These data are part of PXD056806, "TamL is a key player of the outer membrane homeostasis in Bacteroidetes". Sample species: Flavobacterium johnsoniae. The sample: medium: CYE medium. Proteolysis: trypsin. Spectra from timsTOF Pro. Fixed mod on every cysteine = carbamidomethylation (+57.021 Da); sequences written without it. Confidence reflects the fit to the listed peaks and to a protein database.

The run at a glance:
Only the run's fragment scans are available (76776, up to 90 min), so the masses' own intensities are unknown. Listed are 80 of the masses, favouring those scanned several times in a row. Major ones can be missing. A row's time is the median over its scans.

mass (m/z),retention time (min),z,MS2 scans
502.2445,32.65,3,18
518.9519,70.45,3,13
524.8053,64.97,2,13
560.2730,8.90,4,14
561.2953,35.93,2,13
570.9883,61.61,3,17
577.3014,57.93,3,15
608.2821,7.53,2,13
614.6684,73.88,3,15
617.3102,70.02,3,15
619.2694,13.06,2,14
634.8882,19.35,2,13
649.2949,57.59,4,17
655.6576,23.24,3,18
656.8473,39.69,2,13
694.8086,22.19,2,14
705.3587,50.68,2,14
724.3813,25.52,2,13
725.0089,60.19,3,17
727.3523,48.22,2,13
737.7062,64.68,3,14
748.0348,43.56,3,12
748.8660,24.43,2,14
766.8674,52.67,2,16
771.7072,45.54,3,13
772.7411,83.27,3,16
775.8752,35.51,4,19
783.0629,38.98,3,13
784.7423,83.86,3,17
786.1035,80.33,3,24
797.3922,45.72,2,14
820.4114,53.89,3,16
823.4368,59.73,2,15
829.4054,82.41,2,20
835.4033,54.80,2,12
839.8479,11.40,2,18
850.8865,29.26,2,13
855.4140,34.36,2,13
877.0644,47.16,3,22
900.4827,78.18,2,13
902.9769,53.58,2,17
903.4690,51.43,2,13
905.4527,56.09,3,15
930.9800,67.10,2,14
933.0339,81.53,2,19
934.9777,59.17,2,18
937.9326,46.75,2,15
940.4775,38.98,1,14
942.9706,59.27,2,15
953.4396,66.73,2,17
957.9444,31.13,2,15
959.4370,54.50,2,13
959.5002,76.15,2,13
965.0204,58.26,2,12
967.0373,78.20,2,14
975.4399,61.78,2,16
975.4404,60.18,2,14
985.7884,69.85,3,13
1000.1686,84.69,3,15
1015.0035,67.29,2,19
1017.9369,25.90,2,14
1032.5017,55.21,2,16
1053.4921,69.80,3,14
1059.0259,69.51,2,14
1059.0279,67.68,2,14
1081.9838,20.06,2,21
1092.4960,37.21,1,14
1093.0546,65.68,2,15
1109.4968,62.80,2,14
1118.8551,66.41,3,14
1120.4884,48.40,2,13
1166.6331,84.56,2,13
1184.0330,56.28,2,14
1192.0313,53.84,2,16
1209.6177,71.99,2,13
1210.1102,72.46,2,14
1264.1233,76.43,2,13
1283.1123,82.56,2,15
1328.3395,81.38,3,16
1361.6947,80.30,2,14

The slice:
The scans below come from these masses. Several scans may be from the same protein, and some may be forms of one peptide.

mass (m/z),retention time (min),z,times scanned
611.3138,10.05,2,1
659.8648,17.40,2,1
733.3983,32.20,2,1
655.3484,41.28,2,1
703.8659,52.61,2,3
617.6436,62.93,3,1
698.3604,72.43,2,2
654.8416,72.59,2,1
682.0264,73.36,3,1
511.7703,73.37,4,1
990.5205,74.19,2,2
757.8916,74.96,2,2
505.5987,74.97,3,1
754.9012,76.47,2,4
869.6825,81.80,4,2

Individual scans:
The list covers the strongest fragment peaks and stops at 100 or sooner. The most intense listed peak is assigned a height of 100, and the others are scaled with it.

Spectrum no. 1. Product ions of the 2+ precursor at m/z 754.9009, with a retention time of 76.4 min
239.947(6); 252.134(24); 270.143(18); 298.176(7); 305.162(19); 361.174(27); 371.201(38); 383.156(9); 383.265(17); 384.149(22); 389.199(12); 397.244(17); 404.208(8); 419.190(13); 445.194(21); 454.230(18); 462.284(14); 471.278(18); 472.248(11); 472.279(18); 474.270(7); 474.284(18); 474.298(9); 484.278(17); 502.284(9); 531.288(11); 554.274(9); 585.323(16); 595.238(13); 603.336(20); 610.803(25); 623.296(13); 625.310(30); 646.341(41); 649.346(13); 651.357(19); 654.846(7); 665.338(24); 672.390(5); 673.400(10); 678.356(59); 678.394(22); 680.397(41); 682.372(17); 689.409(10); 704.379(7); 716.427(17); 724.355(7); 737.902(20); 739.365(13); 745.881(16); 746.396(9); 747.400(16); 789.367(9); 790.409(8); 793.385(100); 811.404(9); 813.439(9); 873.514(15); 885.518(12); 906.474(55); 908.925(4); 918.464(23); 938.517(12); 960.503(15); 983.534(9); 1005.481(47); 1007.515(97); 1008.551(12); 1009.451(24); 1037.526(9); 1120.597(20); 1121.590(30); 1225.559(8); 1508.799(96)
Fragment matches:
* 474.27 = y4
* 531.29 = y5
* 678.36 = y6
* 793.39 = y7
* 906.47 = y8
* 1007.52 = y9
* 1120.60 = y10
* 654.85 = y12++
* 389.20 = b4
* 502.28 = b5
* 603.34 = b6
* 716.43 = b7
* 646.34 = y12-NH3++
* 270.14 = b3-H2O
* 484.28 = b5-H2O
* 585.32 = b6-H2O
* 813.44 = b8-H2O
* 960.50 = b9-H2O
* 746.40 = p-NH3++
* 1508.80 = p
First choice: LSSTLTLDFGIDAR
Chance of being right: 99%

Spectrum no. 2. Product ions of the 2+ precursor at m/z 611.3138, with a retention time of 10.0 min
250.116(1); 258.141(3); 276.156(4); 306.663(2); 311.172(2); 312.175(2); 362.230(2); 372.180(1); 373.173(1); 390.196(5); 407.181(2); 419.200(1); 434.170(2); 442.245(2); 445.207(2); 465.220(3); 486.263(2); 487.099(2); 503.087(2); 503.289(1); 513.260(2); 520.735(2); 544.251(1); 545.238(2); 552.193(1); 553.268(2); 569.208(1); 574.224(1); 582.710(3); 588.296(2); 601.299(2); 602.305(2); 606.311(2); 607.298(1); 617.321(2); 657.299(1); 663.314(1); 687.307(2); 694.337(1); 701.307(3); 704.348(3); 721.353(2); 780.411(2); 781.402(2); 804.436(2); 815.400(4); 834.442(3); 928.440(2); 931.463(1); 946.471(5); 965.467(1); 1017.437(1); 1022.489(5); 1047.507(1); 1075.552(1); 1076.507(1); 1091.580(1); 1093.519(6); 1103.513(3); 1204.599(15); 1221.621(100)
Fragment matches:
* 276.16 = y2
* 390.20 = y3
* 503.29 = y4
* 617.32 = y5
* 965.47 = y8
* 1022.49 = y9
* 1093.52 = y10
* 442.25 = b5
* 946.47 = b9
* 258.14 = y2-H2O
* 373.17 = y3-NH3
* 486.26 = y4-NH3
* 1076.51 = y10-NH3
* 311.17 = b4-NH3
* 815.40 = b8-NH3
* 465.22 = b9-NH3++
* 602.31 = p-H2O++
* 1221.62 = p
First choice: KAGANYNINEK
Chance of being right: 99%

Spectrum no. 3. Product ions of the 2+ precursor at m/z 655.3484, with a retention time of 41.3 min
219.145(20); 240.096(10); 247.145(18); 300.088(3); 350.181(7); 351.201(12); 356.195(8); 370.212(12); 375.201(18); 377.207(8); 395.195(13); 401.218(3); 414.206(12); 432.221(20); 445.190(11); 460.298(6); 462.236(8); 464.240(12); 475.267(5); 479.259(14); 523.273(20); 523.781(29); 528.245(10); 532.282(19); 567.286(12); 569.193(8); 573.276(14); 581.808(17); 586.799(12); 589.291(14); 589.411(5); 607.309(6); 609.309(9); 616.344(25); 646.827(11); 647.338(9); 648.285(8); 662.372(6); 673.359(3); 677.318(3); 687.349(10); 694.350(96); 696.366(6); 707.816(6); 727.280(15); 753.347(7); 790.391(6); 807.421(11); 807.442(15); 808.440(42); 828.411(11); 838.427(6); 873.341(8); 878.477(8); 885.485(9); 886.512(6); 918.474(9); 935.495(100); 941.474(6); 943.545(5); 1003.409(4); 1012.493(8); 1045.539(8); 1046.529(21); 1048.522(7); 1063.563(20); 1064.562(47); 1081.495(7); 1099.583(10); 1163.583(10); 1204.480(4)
Fragment matches:
* 351.20 = y3
* 479.26 = y4
* 607.31 = y5
* 694.35 = y6
* 807.44 = y7
* 878.48 = y8
* 935.50 = y9
* 1063.56 = y10
* 532.28 = y10++
* 581.81 = y11++
* 247.15 = b2
* 375.20 = b3
* 432.22 = b4
* 616.34 = b6
* 1163.58 = b11
* 462.24 = y4-NH3
* 677.32 = y6-NH3
* 918.47 = y9-NH3
* 1045.54 = y10-H2O
* 1046.53 = y10-NH3
* 523.27 = y10-H2O++
* 414.21 = b4-H2O
* 941.47 = b9-H2O
* 219.15 = a2
* 646.83 = p-NH3++
* 356.20 = internal-VQGA
First choice: FVQGAISQQGFK
Chance of being right: 99%

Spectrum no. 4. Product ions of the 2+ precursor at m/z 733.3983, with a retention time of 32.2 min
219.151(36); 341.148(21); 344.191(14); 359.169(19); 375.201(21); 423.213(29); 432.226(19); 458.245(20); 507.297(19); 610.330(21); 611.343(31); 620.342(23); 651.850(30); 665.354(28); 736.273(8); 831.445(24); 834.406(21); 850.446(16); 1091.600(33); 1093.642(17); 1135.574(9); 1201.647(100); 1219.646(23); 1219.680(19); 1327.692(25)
Compared with scan 3, the neutral mass is about 156.10 Da heavier. The peaks in common include that scan's b3 and b4. Shifted by that mass, divided by the ion's charge: that scan's y3 to 507.30 (y4 here), y6 to 850.45 (y7 here), y9 to 1091.60 (y10 here), y10 to 1219.65 (y11 here), y10++ to 610.33 (y11++ here).
Fragment matches:
* 507.30 = y4
* 850.45 = y7
* 1091.60 = y10
* 1219.65 = y11
* 610.33 = y11++
* 375.20 = b3
* 432.23 = b4
* 831.45 = b8
* 1201.65 = y11-H2O
* 219.15 = a2
First choice: FVQGAISQQGFKR
Chance of being right: 99%

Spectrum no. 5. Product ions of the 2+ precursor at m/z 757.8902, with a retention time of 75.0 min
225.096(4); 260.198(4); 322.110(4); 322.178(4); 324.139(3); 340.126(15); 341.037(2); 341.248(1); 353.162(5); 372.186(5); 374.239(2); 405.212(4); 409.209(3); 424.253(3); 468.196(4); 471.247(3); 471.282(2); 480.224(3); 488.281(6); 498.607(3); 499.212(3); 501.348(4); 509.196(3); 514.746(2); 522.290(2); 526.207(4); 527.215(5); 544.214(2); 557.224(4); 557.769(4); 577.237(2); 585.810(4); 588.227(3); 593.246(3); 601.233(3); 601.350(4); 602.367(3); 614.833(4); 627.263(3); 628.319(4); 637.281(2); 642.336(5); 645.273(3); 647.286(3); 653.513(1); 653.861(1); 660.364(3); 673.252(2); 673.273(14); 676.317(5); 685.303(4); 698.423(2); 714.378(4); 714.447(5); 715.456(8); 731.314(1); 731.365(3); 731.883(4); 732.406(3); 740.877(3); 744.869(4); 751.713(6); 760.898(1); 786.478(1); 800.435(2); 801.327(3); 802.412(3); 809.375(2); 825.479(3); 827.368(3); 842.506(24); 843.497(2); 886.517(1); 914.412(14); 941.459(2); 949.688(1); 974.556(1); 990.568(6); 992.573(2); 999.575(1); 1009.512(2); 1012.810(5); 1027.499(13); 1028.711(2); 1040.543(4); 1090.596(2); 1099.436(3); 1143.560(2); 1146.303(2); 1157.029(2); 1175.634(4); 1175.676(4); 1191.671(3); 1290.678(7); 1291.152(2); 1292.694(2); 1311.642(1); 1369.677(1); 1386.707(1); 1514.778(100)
Fragment matches:
* 374.24 = y3
* 488.28 = y4
* 714.45 = y6
* 842.51 = y8
* 1290.68 = y11
* 714.38 = y12++
* 225.10 = b2
* 340.13 = b3
* 526.21 = b4
* 673.27 = b5
* 801.33 = b7
* 914.41 = b8
* 1027.50 = b9
* 471.25 = y4-NH3
* 825.48 = y8-NH3
* 322.11 = b3-H2O
* 676.32 = b12-NH3++
* 645.27 = a5
* 1514.78 = p
First choice: SHDWFGALINLNK
Chance of being right: 99%

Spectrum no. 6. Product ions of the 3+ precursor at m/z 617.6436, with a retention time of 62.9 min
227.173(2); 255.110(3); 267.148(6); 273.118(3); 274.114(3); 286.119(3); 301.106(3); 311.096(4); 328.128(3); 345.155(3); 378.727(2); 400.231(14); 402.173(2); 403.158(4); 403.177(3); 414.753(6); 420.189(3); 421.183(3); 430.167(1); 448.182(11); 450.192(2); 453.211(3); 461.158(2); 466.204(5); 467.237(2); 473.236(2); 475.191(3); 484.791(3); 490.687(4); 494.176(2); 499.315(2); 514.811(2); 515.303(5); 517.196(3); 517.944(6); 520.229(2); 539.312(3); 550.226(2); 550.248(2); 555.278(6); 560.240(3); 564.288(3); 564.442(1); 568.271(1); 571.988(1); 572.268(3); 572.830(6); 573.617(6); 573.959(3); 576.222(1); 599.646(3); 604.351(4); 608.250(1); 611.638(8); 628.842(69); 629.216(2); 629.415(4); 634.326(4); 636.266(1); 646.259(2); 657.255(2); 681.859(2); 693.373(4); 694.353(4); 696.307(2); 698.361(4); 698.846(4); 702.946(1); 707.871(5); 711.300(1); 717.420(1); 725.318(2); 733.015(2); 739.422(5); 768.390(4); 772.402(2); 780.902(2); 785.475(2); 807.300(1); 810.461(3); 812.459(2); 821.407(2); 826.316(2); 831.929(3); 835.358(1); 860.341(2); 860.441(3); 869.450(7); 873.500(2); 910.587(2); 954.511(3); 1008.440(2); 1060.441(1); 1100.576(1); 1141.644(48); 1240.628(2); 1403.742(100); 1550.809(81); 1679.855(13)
Fragment matches:
* 400.23 = y4
* 378.73 = y7++
* 1141.64 = y11
* 628.84 = y12++
* 1403.74 = y13
* 1550.81 = y14
* 1679.86 = y15
* 448.18 = b5
* 739.42 = y7-NH3
* 810.46 = y8-NH3
* 693.37 = y13-H2O++
* 807.30 = b8-NH3
* 420.19 = a5
* 611.64 = p-H2O+++
First choice: GGGEFFDNTVASLRPAGR
Chance of being right: 90%

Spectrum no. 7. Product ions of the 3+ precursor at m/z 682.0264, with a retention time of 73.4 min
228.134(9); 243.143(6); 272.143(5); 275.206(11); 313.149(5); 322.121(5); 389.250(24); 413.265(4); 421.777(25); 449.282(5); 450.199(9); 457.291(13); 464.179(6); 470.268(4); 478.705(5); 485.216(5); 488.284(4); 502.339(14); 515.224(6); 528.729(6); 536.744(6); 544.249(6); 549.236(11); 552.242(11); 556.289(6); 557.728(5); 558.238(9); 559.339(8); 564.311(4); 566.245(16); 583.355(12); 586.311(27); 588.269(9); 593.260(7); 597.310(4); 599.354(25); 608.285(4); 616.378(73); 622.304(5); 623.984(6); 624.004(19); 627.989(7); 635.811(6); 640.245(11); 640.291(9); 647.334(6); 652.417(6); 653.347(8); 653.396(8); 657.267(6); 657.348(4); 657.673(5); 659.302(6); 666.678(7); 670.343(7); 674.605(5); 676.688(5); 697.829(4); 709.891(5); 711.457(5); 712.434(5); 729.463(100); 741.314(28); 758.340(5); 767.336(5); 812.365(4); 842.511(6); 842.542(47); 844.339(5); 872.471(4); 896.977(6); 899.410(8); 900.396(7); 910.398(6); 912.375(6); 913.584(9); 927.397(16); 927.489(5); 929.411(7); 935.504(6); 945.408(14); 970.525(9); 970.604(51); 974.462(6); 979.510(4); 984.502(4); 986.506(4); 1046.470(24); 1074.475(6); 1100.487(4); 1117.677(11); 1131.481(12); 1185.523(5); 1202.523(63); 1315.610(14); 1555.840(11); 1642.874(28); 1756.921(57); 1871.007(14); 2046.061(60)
Fragment matches:
* 275.21 = y2
* 389.25 = y3
* 502.34 = y4
* 616.38 = y5
* 729.46 = y6
* 842.54 = y7
* 421.78 = y7++
* 913.58 = y8
* 457.29 = y8++
* 970.60 = y9
* 1117.68 = y10
* 559.34 = y10++
* 709.89 = y12++
* 1555.84 = y13
* 1642.87 = y14
* 1756.92 = y15
* 586.31 = y15+++
* 935.50 = y16++
* 624.00 = y16+++
* 741.31 = b7
* 927.40 = b8
* 1074.48 = b9
* 1131.48 = b10
* 566.25 = b10++
* 1202.52 = b11
* 1315.61 = b12
* 599.35 = y5-NH3
* 712.43 = y6-NH3
* 413.27 = y7-NH3++
* 608.29 = b6-H2O
* 528.73 = b9-H2O++
* 557.73 = b10-NH3++
* 593.26 = b11-NH3++
* 1046.47 = a9
* 228.13 = internal-IN
* 243.14 = internal-NK
First choice: SSINSHDWFGALINLNKK
Chance of being right: 99%

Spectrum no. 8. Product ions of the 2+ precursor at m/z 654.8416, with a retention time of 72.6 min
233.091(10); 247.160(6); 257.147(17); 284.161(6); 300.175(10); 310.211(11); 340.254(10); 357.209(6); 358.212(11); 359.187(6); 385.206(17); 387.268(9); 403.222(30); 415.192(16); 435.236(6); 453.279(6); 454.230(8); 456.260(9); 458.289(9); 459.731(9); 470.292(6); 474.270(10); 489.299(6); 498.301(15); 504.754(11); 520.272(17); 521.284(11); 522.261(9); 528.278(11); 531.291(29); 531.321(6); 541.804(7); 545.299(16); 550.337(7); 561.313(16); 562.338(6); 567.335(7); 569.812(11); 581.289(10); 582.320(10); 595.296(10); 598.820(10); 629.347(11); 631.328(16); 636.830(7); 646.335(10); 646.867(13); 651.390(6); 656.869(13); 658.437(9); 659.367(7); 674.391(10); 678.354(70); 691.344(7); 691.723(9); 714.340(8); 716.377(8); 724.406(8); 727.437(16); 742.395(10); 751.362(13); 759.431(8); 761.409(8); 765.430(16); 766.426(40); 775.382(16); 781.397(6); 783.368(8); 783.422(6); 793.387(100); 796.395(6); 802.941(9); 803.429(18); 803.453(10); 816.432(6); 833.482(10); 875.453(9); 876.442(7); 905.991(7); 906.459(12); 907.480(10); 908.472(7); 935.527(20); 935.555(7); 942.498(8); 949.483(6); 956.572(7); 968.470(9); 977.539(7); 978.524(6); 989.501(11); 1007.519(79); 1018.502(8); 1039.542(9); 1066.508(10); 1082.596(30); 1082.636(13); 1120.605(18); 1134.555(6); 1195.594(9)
Compared with scan 1, this peptide measures about 200.12 Da lighter. Recurring here: scan 1's y4, y5, y6, y7, y8, y9 and y10. Moved by the same mass: scan 1's b6 to 403.22 (b4 here).
Fragment matches:
* 474.27 = y4
* 531.29 = y5
* 678.35 = y6
* 793.39 = y7
* 906.46 = y8
* 1007.52 = y9
* 1120.61 = y10
* 403.22 = b4
* 631.33 = b6
* 1134.56 = b11
* 456.26 = y4-H2O
* 775.38 = y7-H2O
* 989.50 = y9-H2O
* 284.16 = b3-H2O
* 385.21 = b4-H2O
* 498.30 = b5-H2O
* 646.34 = p-NH3++
First choice: STLTLDFGIDAR
Chance of being right: 99%

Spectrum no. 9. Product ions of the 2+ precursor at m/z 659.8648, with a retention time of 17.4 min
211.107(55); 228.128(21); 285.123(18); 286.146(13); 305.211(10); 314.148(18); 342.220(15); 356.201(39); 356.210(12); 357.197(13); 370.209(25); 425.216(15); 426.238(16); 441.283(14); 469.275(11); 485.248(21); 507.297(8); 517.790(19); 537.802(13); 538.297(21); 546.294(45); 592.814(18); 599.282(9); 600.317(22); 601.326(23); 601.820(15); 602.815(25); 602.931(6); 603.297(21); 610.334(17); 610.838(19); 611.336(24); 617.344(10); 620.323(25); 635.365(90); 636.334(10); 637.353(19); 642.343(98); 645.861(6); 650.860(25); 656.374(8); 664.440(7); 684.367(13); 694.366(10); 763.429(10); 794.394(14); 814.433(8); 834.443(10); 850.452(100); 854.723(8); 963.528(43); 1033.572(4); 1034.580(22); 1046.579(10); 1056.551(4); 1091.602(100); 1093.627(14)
Against scan 4, this peptide measures about 147.07 Da lighter. Shared peaks include that scan's y4, y7, y10 and y11++. Moved by the same mass: scan 4's b8 to 684.37 (b7 here).
Fragment matches:
* 507.30 = y4
* 635.37 = y5
* 763.43 = y6
* 850.45 = y7
* 963.53 = y8
* 1034.58 = y9
* 517.79 = y9++
* 1091.60 = y10
* 546.29 = y10++
* 610.33 = y11++
* 469.28 = b5
* 684.37 = b7
* 601.33 = y11-H2O++
* 601.82 = y11-NH3++
* 211.11 = b2-NH3
* 538.30 = b6-H2O
* 441.28 = a5
* 656.37 = a7
* 650.86 = p-H2O++
* 314.15 = internal-QQG
* 370.21 = internal-QGAI
* 610.84 = y11++ isotope
* 611.34 = y11++ 2nd isotope
First choice: VQGAISQQGFKR
Chance of being right: 99%

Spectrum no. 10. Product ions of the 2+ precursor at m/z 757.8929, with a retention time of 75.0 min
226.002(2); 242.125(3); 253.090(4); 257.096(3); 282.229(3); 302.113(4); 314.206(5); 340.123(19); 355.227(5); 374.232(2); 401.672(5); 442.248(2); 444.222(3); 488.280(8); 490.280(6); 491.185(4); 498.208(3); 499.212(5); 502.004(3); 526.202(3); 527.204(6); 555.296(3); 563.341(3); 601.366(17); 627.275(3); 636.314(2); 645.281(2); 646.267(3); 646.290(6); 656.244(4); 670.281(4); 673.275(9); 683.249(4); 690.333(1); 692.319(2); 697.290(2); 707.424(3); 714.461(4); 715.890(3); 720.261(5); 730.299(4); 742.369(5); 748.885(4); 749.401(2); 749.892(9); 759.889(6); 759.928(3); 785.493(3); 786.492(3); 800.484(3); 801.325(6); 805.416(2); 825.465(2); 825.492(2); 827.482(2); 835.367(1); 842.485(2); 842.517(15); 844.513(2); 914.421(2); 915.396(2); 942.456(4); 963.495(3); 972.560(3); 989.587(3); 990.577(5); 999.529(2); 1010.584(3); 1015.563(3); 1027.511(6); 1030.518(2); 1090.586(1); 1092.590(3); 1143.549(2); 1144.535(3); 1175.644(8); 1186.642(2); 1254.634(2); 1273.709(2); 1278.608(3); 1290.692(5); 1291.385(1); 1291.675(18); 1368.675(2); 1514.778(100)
Same precursor as scan 5 and at about the same time. Shared peaks include that scan's b7, b8, b9, y3, y4, y6, y8 and y11.
Fragment matches:
* 374.23 = y3
* 488.28 = y4
* 601.37 = y5
* 714.46 = y6
* 785.49 = y7
* 842.52 = y8
* 989.59 = y9
* 1175.64 = y10
* 1290.69 = y11
* 340.12 = b3
* 526.20 = b4
* 673.28 = b5
* 730.30 = b6
* 801.33 = b7
* 914.42 = b8
* 1027.51 = b9
* 1254.63 = b11
* 1368.68 = b12
* 825.49 = y8-NH3
* 972.56 = y9-NH3
* 645.28 = a5
* 748.89 = p-H2O++
* 1514.78 = p
First choice: SHDWFGALINLNK
Chance of being right: 99%

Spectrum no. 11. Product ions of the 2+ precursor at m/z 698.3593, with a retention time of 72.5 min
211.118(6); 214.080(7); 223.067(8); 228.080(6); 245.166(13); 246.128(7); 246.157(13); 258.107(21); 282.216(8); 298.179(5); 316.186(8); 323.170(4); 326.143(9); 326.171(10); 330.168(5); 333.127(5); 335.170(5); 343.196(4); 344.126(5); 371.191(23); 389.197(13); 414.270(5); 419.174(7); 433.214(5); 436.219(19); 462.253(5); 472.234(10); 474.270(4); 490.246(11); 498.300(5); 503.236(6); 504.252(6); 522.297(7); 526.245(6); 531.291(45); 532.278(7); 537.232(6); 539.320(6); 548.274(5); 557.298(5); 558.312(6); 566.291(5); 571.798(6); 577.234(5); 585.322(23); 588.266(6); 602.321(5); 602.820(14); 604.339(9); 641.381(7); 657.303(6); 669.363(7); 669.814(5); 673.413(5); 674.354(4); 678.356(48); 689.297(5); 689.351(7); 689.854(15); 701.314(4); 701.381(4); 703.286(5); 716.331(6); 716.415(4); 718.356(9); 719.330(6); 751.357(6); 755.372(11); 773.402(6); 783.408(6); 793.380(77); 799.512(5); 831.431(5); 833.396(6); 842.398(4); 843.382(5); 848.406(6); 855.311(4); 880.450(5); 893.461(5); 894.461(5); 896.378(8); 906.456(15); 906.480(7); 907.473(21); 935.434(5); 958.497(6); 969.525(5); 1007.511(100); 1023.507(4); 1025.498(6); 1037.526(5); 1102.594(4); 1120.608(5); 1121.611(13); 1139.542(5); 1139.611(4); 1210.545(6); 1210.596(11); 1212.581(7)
Compared with scan 8, the neutral mass is about 87.04 Da heavier. The peaks in common include that scan's y4, y5, y6, y7, y8, y9 and y10. Moved by the same mass: scan 8's b4 to 490.25 (b5 here), b6 to 718.36 (b7 here).
Fragment matches:
* 246.16 = y2
* 474.27 = y4
* 531.29 = y5
* 678.36 = y6
* 793.38 = y7
* 906.46 = y8
* 1007.51 = y9
* 504.25 = y9++
* 1120.61 = y10
* 389.20 = b4
* 490.25 = b5
* 718.36 = b7
* 1102.59 = y10-H2O
* 602.32 = y11-H2O++
* 602.82 = y11-NH3++
* 258.11 = b3-H2O
* 371.19 = b4-H2O
* 472.23 = b5-H2O
* 585.32 = b6-H2O
* 462.25 = a5
* 689.35 = p-H2O++
* 689.85 = p-NH3++
* 316.19 = internal-TLT
First choice: SSTLTLDFGIDAR
Chance of being right: 99%

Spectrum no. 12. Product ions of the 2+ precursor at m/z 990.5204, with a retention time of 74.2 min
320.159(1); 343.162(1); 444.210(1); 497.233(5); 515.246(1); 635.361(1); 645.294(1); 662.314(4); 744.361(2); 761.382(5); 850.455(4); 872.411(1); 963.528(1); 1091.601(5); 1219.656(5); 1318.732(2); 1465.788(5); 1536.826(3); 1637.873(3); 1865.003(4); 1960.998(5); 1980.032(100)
Against scan 4, the neutral mass is about 514.24 Da heavier. Recurring here: that scan's y7, y10 and y11.
Fragment matches:
* 635.36 = y5
* 850.46 = y7
* 963.53 = y8
* 1091.60 = y10
* 1219.66 = y11
* 1318.73 = y12
* 1465.79 = y13
* 1536.83 = y14
* 1637.87 = y15
* 1865.00 = y17
* 343.16 = b3
* 444.21 = b4
* 515.25 = b5
* 662.31 = b6
* 761.38 = b7
* 497.23 = b5-H2O
* 645.29 = b6-NH3
* 744.36 = b7-NH3
* 872.41 = b8-NH3
* 1980.03 = p
* 320.16 = internal-TAF
First choice: DNLTAFVQGAISQQGFKR
Chance of being right: 55%
Not ruled out: NDLTAFVQGAISQQGFKR - 45%
More than one peptide fits the precursor and some of the fragments.

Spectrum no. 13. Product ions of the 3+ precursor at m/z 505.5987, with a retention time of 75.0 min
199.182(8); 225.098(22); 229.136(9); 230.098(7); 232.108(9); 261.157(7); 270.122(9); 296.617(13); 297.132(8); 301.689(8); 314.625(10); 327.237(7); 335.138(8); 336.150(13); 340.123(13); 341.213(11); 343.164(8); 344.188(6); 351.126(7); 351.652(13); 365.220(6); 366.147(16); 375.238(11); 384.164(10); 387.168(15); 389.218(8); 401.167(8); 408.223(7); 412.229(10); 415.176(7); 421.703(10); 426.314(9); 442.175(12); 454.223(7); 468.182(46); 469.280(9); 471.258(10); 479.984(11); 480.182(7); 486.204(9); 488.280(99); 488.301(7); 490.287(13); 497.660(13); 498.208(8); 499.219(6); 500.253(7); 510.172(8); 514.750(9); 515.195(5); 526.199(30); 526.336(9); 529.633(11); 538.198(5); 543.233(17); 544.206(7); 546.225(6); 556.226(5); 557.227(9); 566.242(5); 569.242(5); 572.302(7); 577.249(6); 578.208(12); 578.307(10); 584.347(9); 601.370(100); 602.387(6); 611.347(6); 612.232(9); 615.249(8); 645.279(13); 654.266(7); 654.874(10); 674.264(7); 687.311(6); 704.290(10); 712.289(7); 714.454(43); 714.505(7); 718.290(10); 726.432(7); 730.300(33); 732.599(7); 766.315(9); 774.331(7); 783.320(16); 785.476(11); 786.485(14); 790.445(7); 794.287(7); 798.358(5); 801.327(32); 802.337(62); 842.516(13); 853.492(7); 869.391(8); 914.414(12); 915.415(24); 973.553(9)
Same neutral mass as scan 10, in a different charge state and at about the same time. Shared peaks include that scan's b6, b7, b8, y4, y5, y6, y7 and y8.
Fragment matches:
* 261.16 = y2
* 488.28 = y4
* 601.37 = y5
* 714.45 = y6
* 785.48 = y7
* 842.52 = y8
* 225.10 = b2
* 340.12 = b3
* 526.20 = b4
* 730.30 = b6
* 801.33 = b7
* 401.17 = b7++
* 914.41 = b8
* 471.26 = y4-NH3
* 584.35 = y5-NH3
* 712.29 = b6-H2O
* 783.32 = b7-H2O
* 498.21 = a4
* 389.22 = internal-FGAL
First choice: SHDWFGALINLNK
Chance of being right: 99%

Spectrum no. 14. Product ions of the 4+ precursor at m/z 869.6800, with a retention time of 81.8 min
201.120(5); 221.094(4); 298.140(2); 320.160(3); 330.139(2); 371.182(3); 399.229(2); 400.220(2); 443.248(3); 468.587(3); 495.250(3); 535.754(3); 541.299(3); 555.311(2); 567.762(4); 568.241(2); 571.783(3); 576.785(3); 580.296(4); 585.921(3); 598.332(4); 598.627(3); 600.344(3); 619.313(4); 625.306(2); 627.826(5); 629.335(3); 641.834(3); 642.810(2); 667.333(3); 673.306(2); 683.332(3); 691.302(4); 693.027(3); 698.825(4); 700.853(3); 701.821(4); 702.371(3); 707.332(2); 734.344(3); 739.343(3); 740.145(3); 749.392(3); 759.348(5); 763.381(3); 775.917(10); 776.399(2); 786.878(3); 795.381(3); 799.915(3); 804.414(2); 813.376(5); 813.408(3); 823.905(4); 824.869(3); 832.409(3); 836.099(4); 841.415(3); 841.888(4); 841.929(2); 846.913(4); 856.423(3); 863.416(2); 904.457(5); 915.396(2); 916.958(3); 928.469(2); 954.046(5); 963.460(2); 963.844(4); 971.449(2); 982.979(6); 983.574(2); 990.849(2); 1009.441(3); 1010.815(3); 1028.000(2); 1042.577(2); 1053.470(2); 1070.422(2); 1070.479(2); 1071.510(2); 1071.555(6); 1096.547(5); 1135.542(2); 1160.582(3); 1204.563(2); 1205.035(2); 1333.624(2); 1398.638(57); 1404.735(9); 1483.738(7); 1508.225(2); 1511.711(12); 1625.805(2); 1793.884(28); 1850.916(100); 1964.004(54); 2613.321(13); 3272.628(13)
Fragment matches:
* 702.37 = y13++
* 468.59 = y13+++
* 775.92 = y14++
* 1793.88 = y17
* 598.63 = y17+++
* 1850.92 = y18
* 1964.00 = y19
* 693.03 = y20+++
* 1096.55 = y21++
* 963.84 = y27+++
* 1070.48 = b9
* 535.75 = b9++
* 1398.64 = b12
* 1511.71 = b13
* 841.42 = b15++
* 916.96 = y18-H2O++
* 568.24 = b5-H2O
* 691.30 = b12-NH3++
* 832.41 = b15-H2O++
* 221.09 = internal-GY
First choice: TYTGYHFTVVNDLLGGGEFFDNTVASLRPAGR at M+1
Chance of being right: 45%
Not ruled out: TYTGYHFTVVN(+0.98)DLLGGGEFFDNTVASLRPAGR - 15%; TYTGYHFTVVNDLLGGGEFFDN(+0.98)TVASLRPAGR - 10%

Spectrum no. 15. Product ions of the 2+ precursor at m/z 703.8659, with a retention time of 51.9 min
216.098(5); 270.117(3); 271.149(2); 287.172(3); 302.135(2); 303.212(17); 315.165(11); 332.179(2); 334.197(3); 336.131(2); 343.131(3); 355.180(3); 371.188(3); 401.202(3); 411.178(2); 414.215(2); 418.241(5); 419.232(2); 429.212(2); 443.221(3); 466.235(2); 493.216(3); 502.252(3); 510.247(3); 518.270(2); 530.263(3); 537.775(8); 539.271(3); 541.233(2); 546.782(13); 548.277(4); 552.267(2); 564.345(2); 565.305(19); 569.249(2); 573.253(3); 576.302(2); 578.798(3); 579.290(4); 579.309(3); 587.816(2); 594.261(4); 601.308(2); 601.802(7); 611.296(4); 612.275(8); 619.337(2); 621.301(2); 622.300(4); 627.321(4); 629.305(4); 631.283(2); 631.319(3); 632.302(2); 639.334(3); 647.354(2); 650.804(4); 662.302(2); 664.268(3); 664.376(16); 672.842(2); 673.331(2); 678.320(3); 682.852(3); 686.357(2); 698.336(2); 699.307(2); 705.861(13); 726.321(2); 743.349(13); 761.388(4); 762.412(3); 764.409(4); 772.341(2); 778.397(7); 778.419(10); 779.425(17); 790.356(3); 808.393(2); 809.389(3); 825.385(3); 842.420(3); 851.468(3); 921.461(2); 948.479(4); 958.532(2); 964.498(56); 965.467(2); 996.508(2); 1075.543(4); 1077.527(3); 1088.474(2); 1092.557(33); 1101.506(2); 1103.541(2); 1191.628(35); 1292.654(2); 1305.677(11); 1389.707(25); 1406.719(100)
Fragment matches:
* 303.21 = y2
* 418.24 = y3
* 565.31 = y4
* 664.38 = y5
* 778.42 = y6
* 964.50 = y7
* 1092.56 = y8
* 546.78 = y8++
* 1191.63 = y9
* 1305.68 = y10
* 216.10 = b2
* 315.17 = b3
* 443.22 = b4
* 629.31 = b5
* 743.35 = b6
* 842.42 = b7
* 548.28 = y4-NH3
* 647.35 = y5-NH3
* 761.39 = y6-NH3
* 1075.54 = y8-NH3
* 537.78 = y8-H2O++
* 611.30 = b5-H2O
* 612.28 = b5-NH3
* 726.32 = b6-NH3
* 825.39 = b7-NH3
* 287.17 = a3
* 601.31 = a5
* 1406.72 = p
* 414.22 = internal-VQW
First choice: TNVQWNVFDKR
Chance of being right: 99%

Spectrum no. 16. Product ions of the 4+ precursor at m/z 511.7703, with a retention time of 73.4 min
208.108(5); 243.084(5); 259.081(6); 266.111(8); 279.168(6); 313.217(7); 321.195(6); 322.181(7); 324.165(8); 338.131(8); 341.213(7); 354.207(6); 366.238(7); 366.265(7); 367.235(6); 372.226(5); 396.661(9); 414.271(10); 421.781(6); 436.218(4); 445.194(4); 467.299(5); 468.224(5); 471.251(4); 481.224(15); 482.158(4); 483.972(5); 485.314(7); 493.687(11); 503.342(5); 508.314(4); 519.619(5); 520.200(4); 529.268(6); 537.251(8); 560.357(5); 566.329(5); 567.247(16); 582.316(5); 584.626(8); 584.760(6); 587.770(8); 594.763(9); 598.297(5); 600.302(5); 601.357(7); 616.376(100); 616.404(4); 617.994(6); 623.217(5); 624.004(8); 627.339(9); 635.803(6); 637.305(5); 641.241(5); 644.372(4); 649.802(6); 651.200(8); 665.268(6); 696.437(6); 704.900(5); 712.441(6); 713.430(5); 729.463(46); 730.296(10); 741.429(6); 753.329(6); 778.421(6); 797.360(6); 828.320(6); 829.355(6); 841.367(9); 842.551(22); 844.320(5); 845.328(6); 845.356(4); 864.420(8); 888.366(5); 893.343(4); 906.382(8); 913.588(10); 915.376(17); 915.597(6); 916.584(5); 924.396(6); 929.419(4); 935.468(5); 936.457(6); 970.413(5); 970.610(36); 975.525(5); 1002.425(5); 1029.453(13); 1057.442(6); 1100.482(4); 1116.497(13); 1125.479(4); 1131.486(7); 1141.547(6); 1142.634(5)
Same neutral mass as scan 7, in a different charge state and at about the same time. Recurring here: that scan's b10, y5, y6, y7, y7++, y8, y9 and y16+++.
Fragment matches:
* 616.38 = y5
* 729.46 = y6
* 842.55 = y7
* 421.78 = y7++
* 913.59 = y8
* 970.61 = y9
* 778.42 = y13++
* 624.00 = y16+++
* 1131.49 = b10
* 372.23 = y3-NH3
* 485.31 = y4-NH3
* 712.44 = y6-NH3
* 1057.44 = b9-NH3
* 649.80 = b12-NH3++
First choice: SSINSHDWFGALINLNKK
Chance of being right: 90%

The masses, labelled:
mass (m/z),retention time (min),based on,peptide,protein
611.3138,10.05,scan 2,KAGANYNINEK,SusC-like TonB-dependent receptor (A5FLZ8)
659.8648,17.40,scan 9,VQGAISQQGFKR,SusC-like TonB-dependent receptor (A5FLZ8)
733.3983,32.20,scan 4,FVQGAISQQGFKR,SusC-like TonB-dependent receptor (A5FLZ8)
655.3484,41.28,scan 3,FVQGAISQQGFK,SusC-like TonB-dependent receptor (A5FLZ8)
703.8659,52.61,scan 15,TNVQWNVFDKR,SusC-like TonB-dependent receptor (A5FLZ8)
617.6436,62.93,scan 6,GGGEFFDNTVASLRPAGR,SusC-like TonB-dependent receptor (A5FLZ8)
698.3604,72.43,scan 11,SSTLTLDFGIDAR,SusC-like TonB-dependent receptor (A5FLZ8)
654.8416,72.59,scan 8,STLTLDFGIDAR,SusC-like TonB-dependent receptor (A5FLZ8)
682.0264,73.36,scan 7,SSINSHDWFGALINLNKK,SusC-like TonB-dependent receptor (A5FLZ8)
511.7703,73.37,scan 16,SSINSHDWFGALINLNKK,SusC-like TonB-dependent receptor (A5FLZ8)
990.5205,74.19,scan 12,DNLTAFVQGAISQQGFKR (uncertain),"SusC-like TonB-dependent receptor (A5FLZ8), if the peptide is right"
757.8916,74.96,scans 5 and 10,SHDWFGALINLNK,SusC-like TonB-dependent receptor (A5FLZ8)
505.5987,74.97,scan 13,SHDWFGALINLNK,SusC-like TonB-dependent receptor (A5FLZ8)
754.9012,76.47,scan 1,LSSTLTLDFGIDAR,SusC-like TonB-dependent receptor (A5FLZ8)
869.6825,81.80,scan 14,TYTGYHFTVVNDLLGGGEFFDNTVASLRPAGR at M+1 (only a guess),"SusC-like TonB-dependent receptor (A5FLZ8), if the peptide is right"

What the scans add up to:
- Scans 1, 2, 3, 4, 5, 6, 7, 8, 9, 10, 11, 13, 15 and 16: 11 peptides of SusC-like TonB-dependent receptor (Fjoh_0736, A5FLZ8). These scans cover residues 482-513, 528-545, 553-563, 595-607 and 633-643 of its 942 residues. Scans 12 and 14 may belong here too.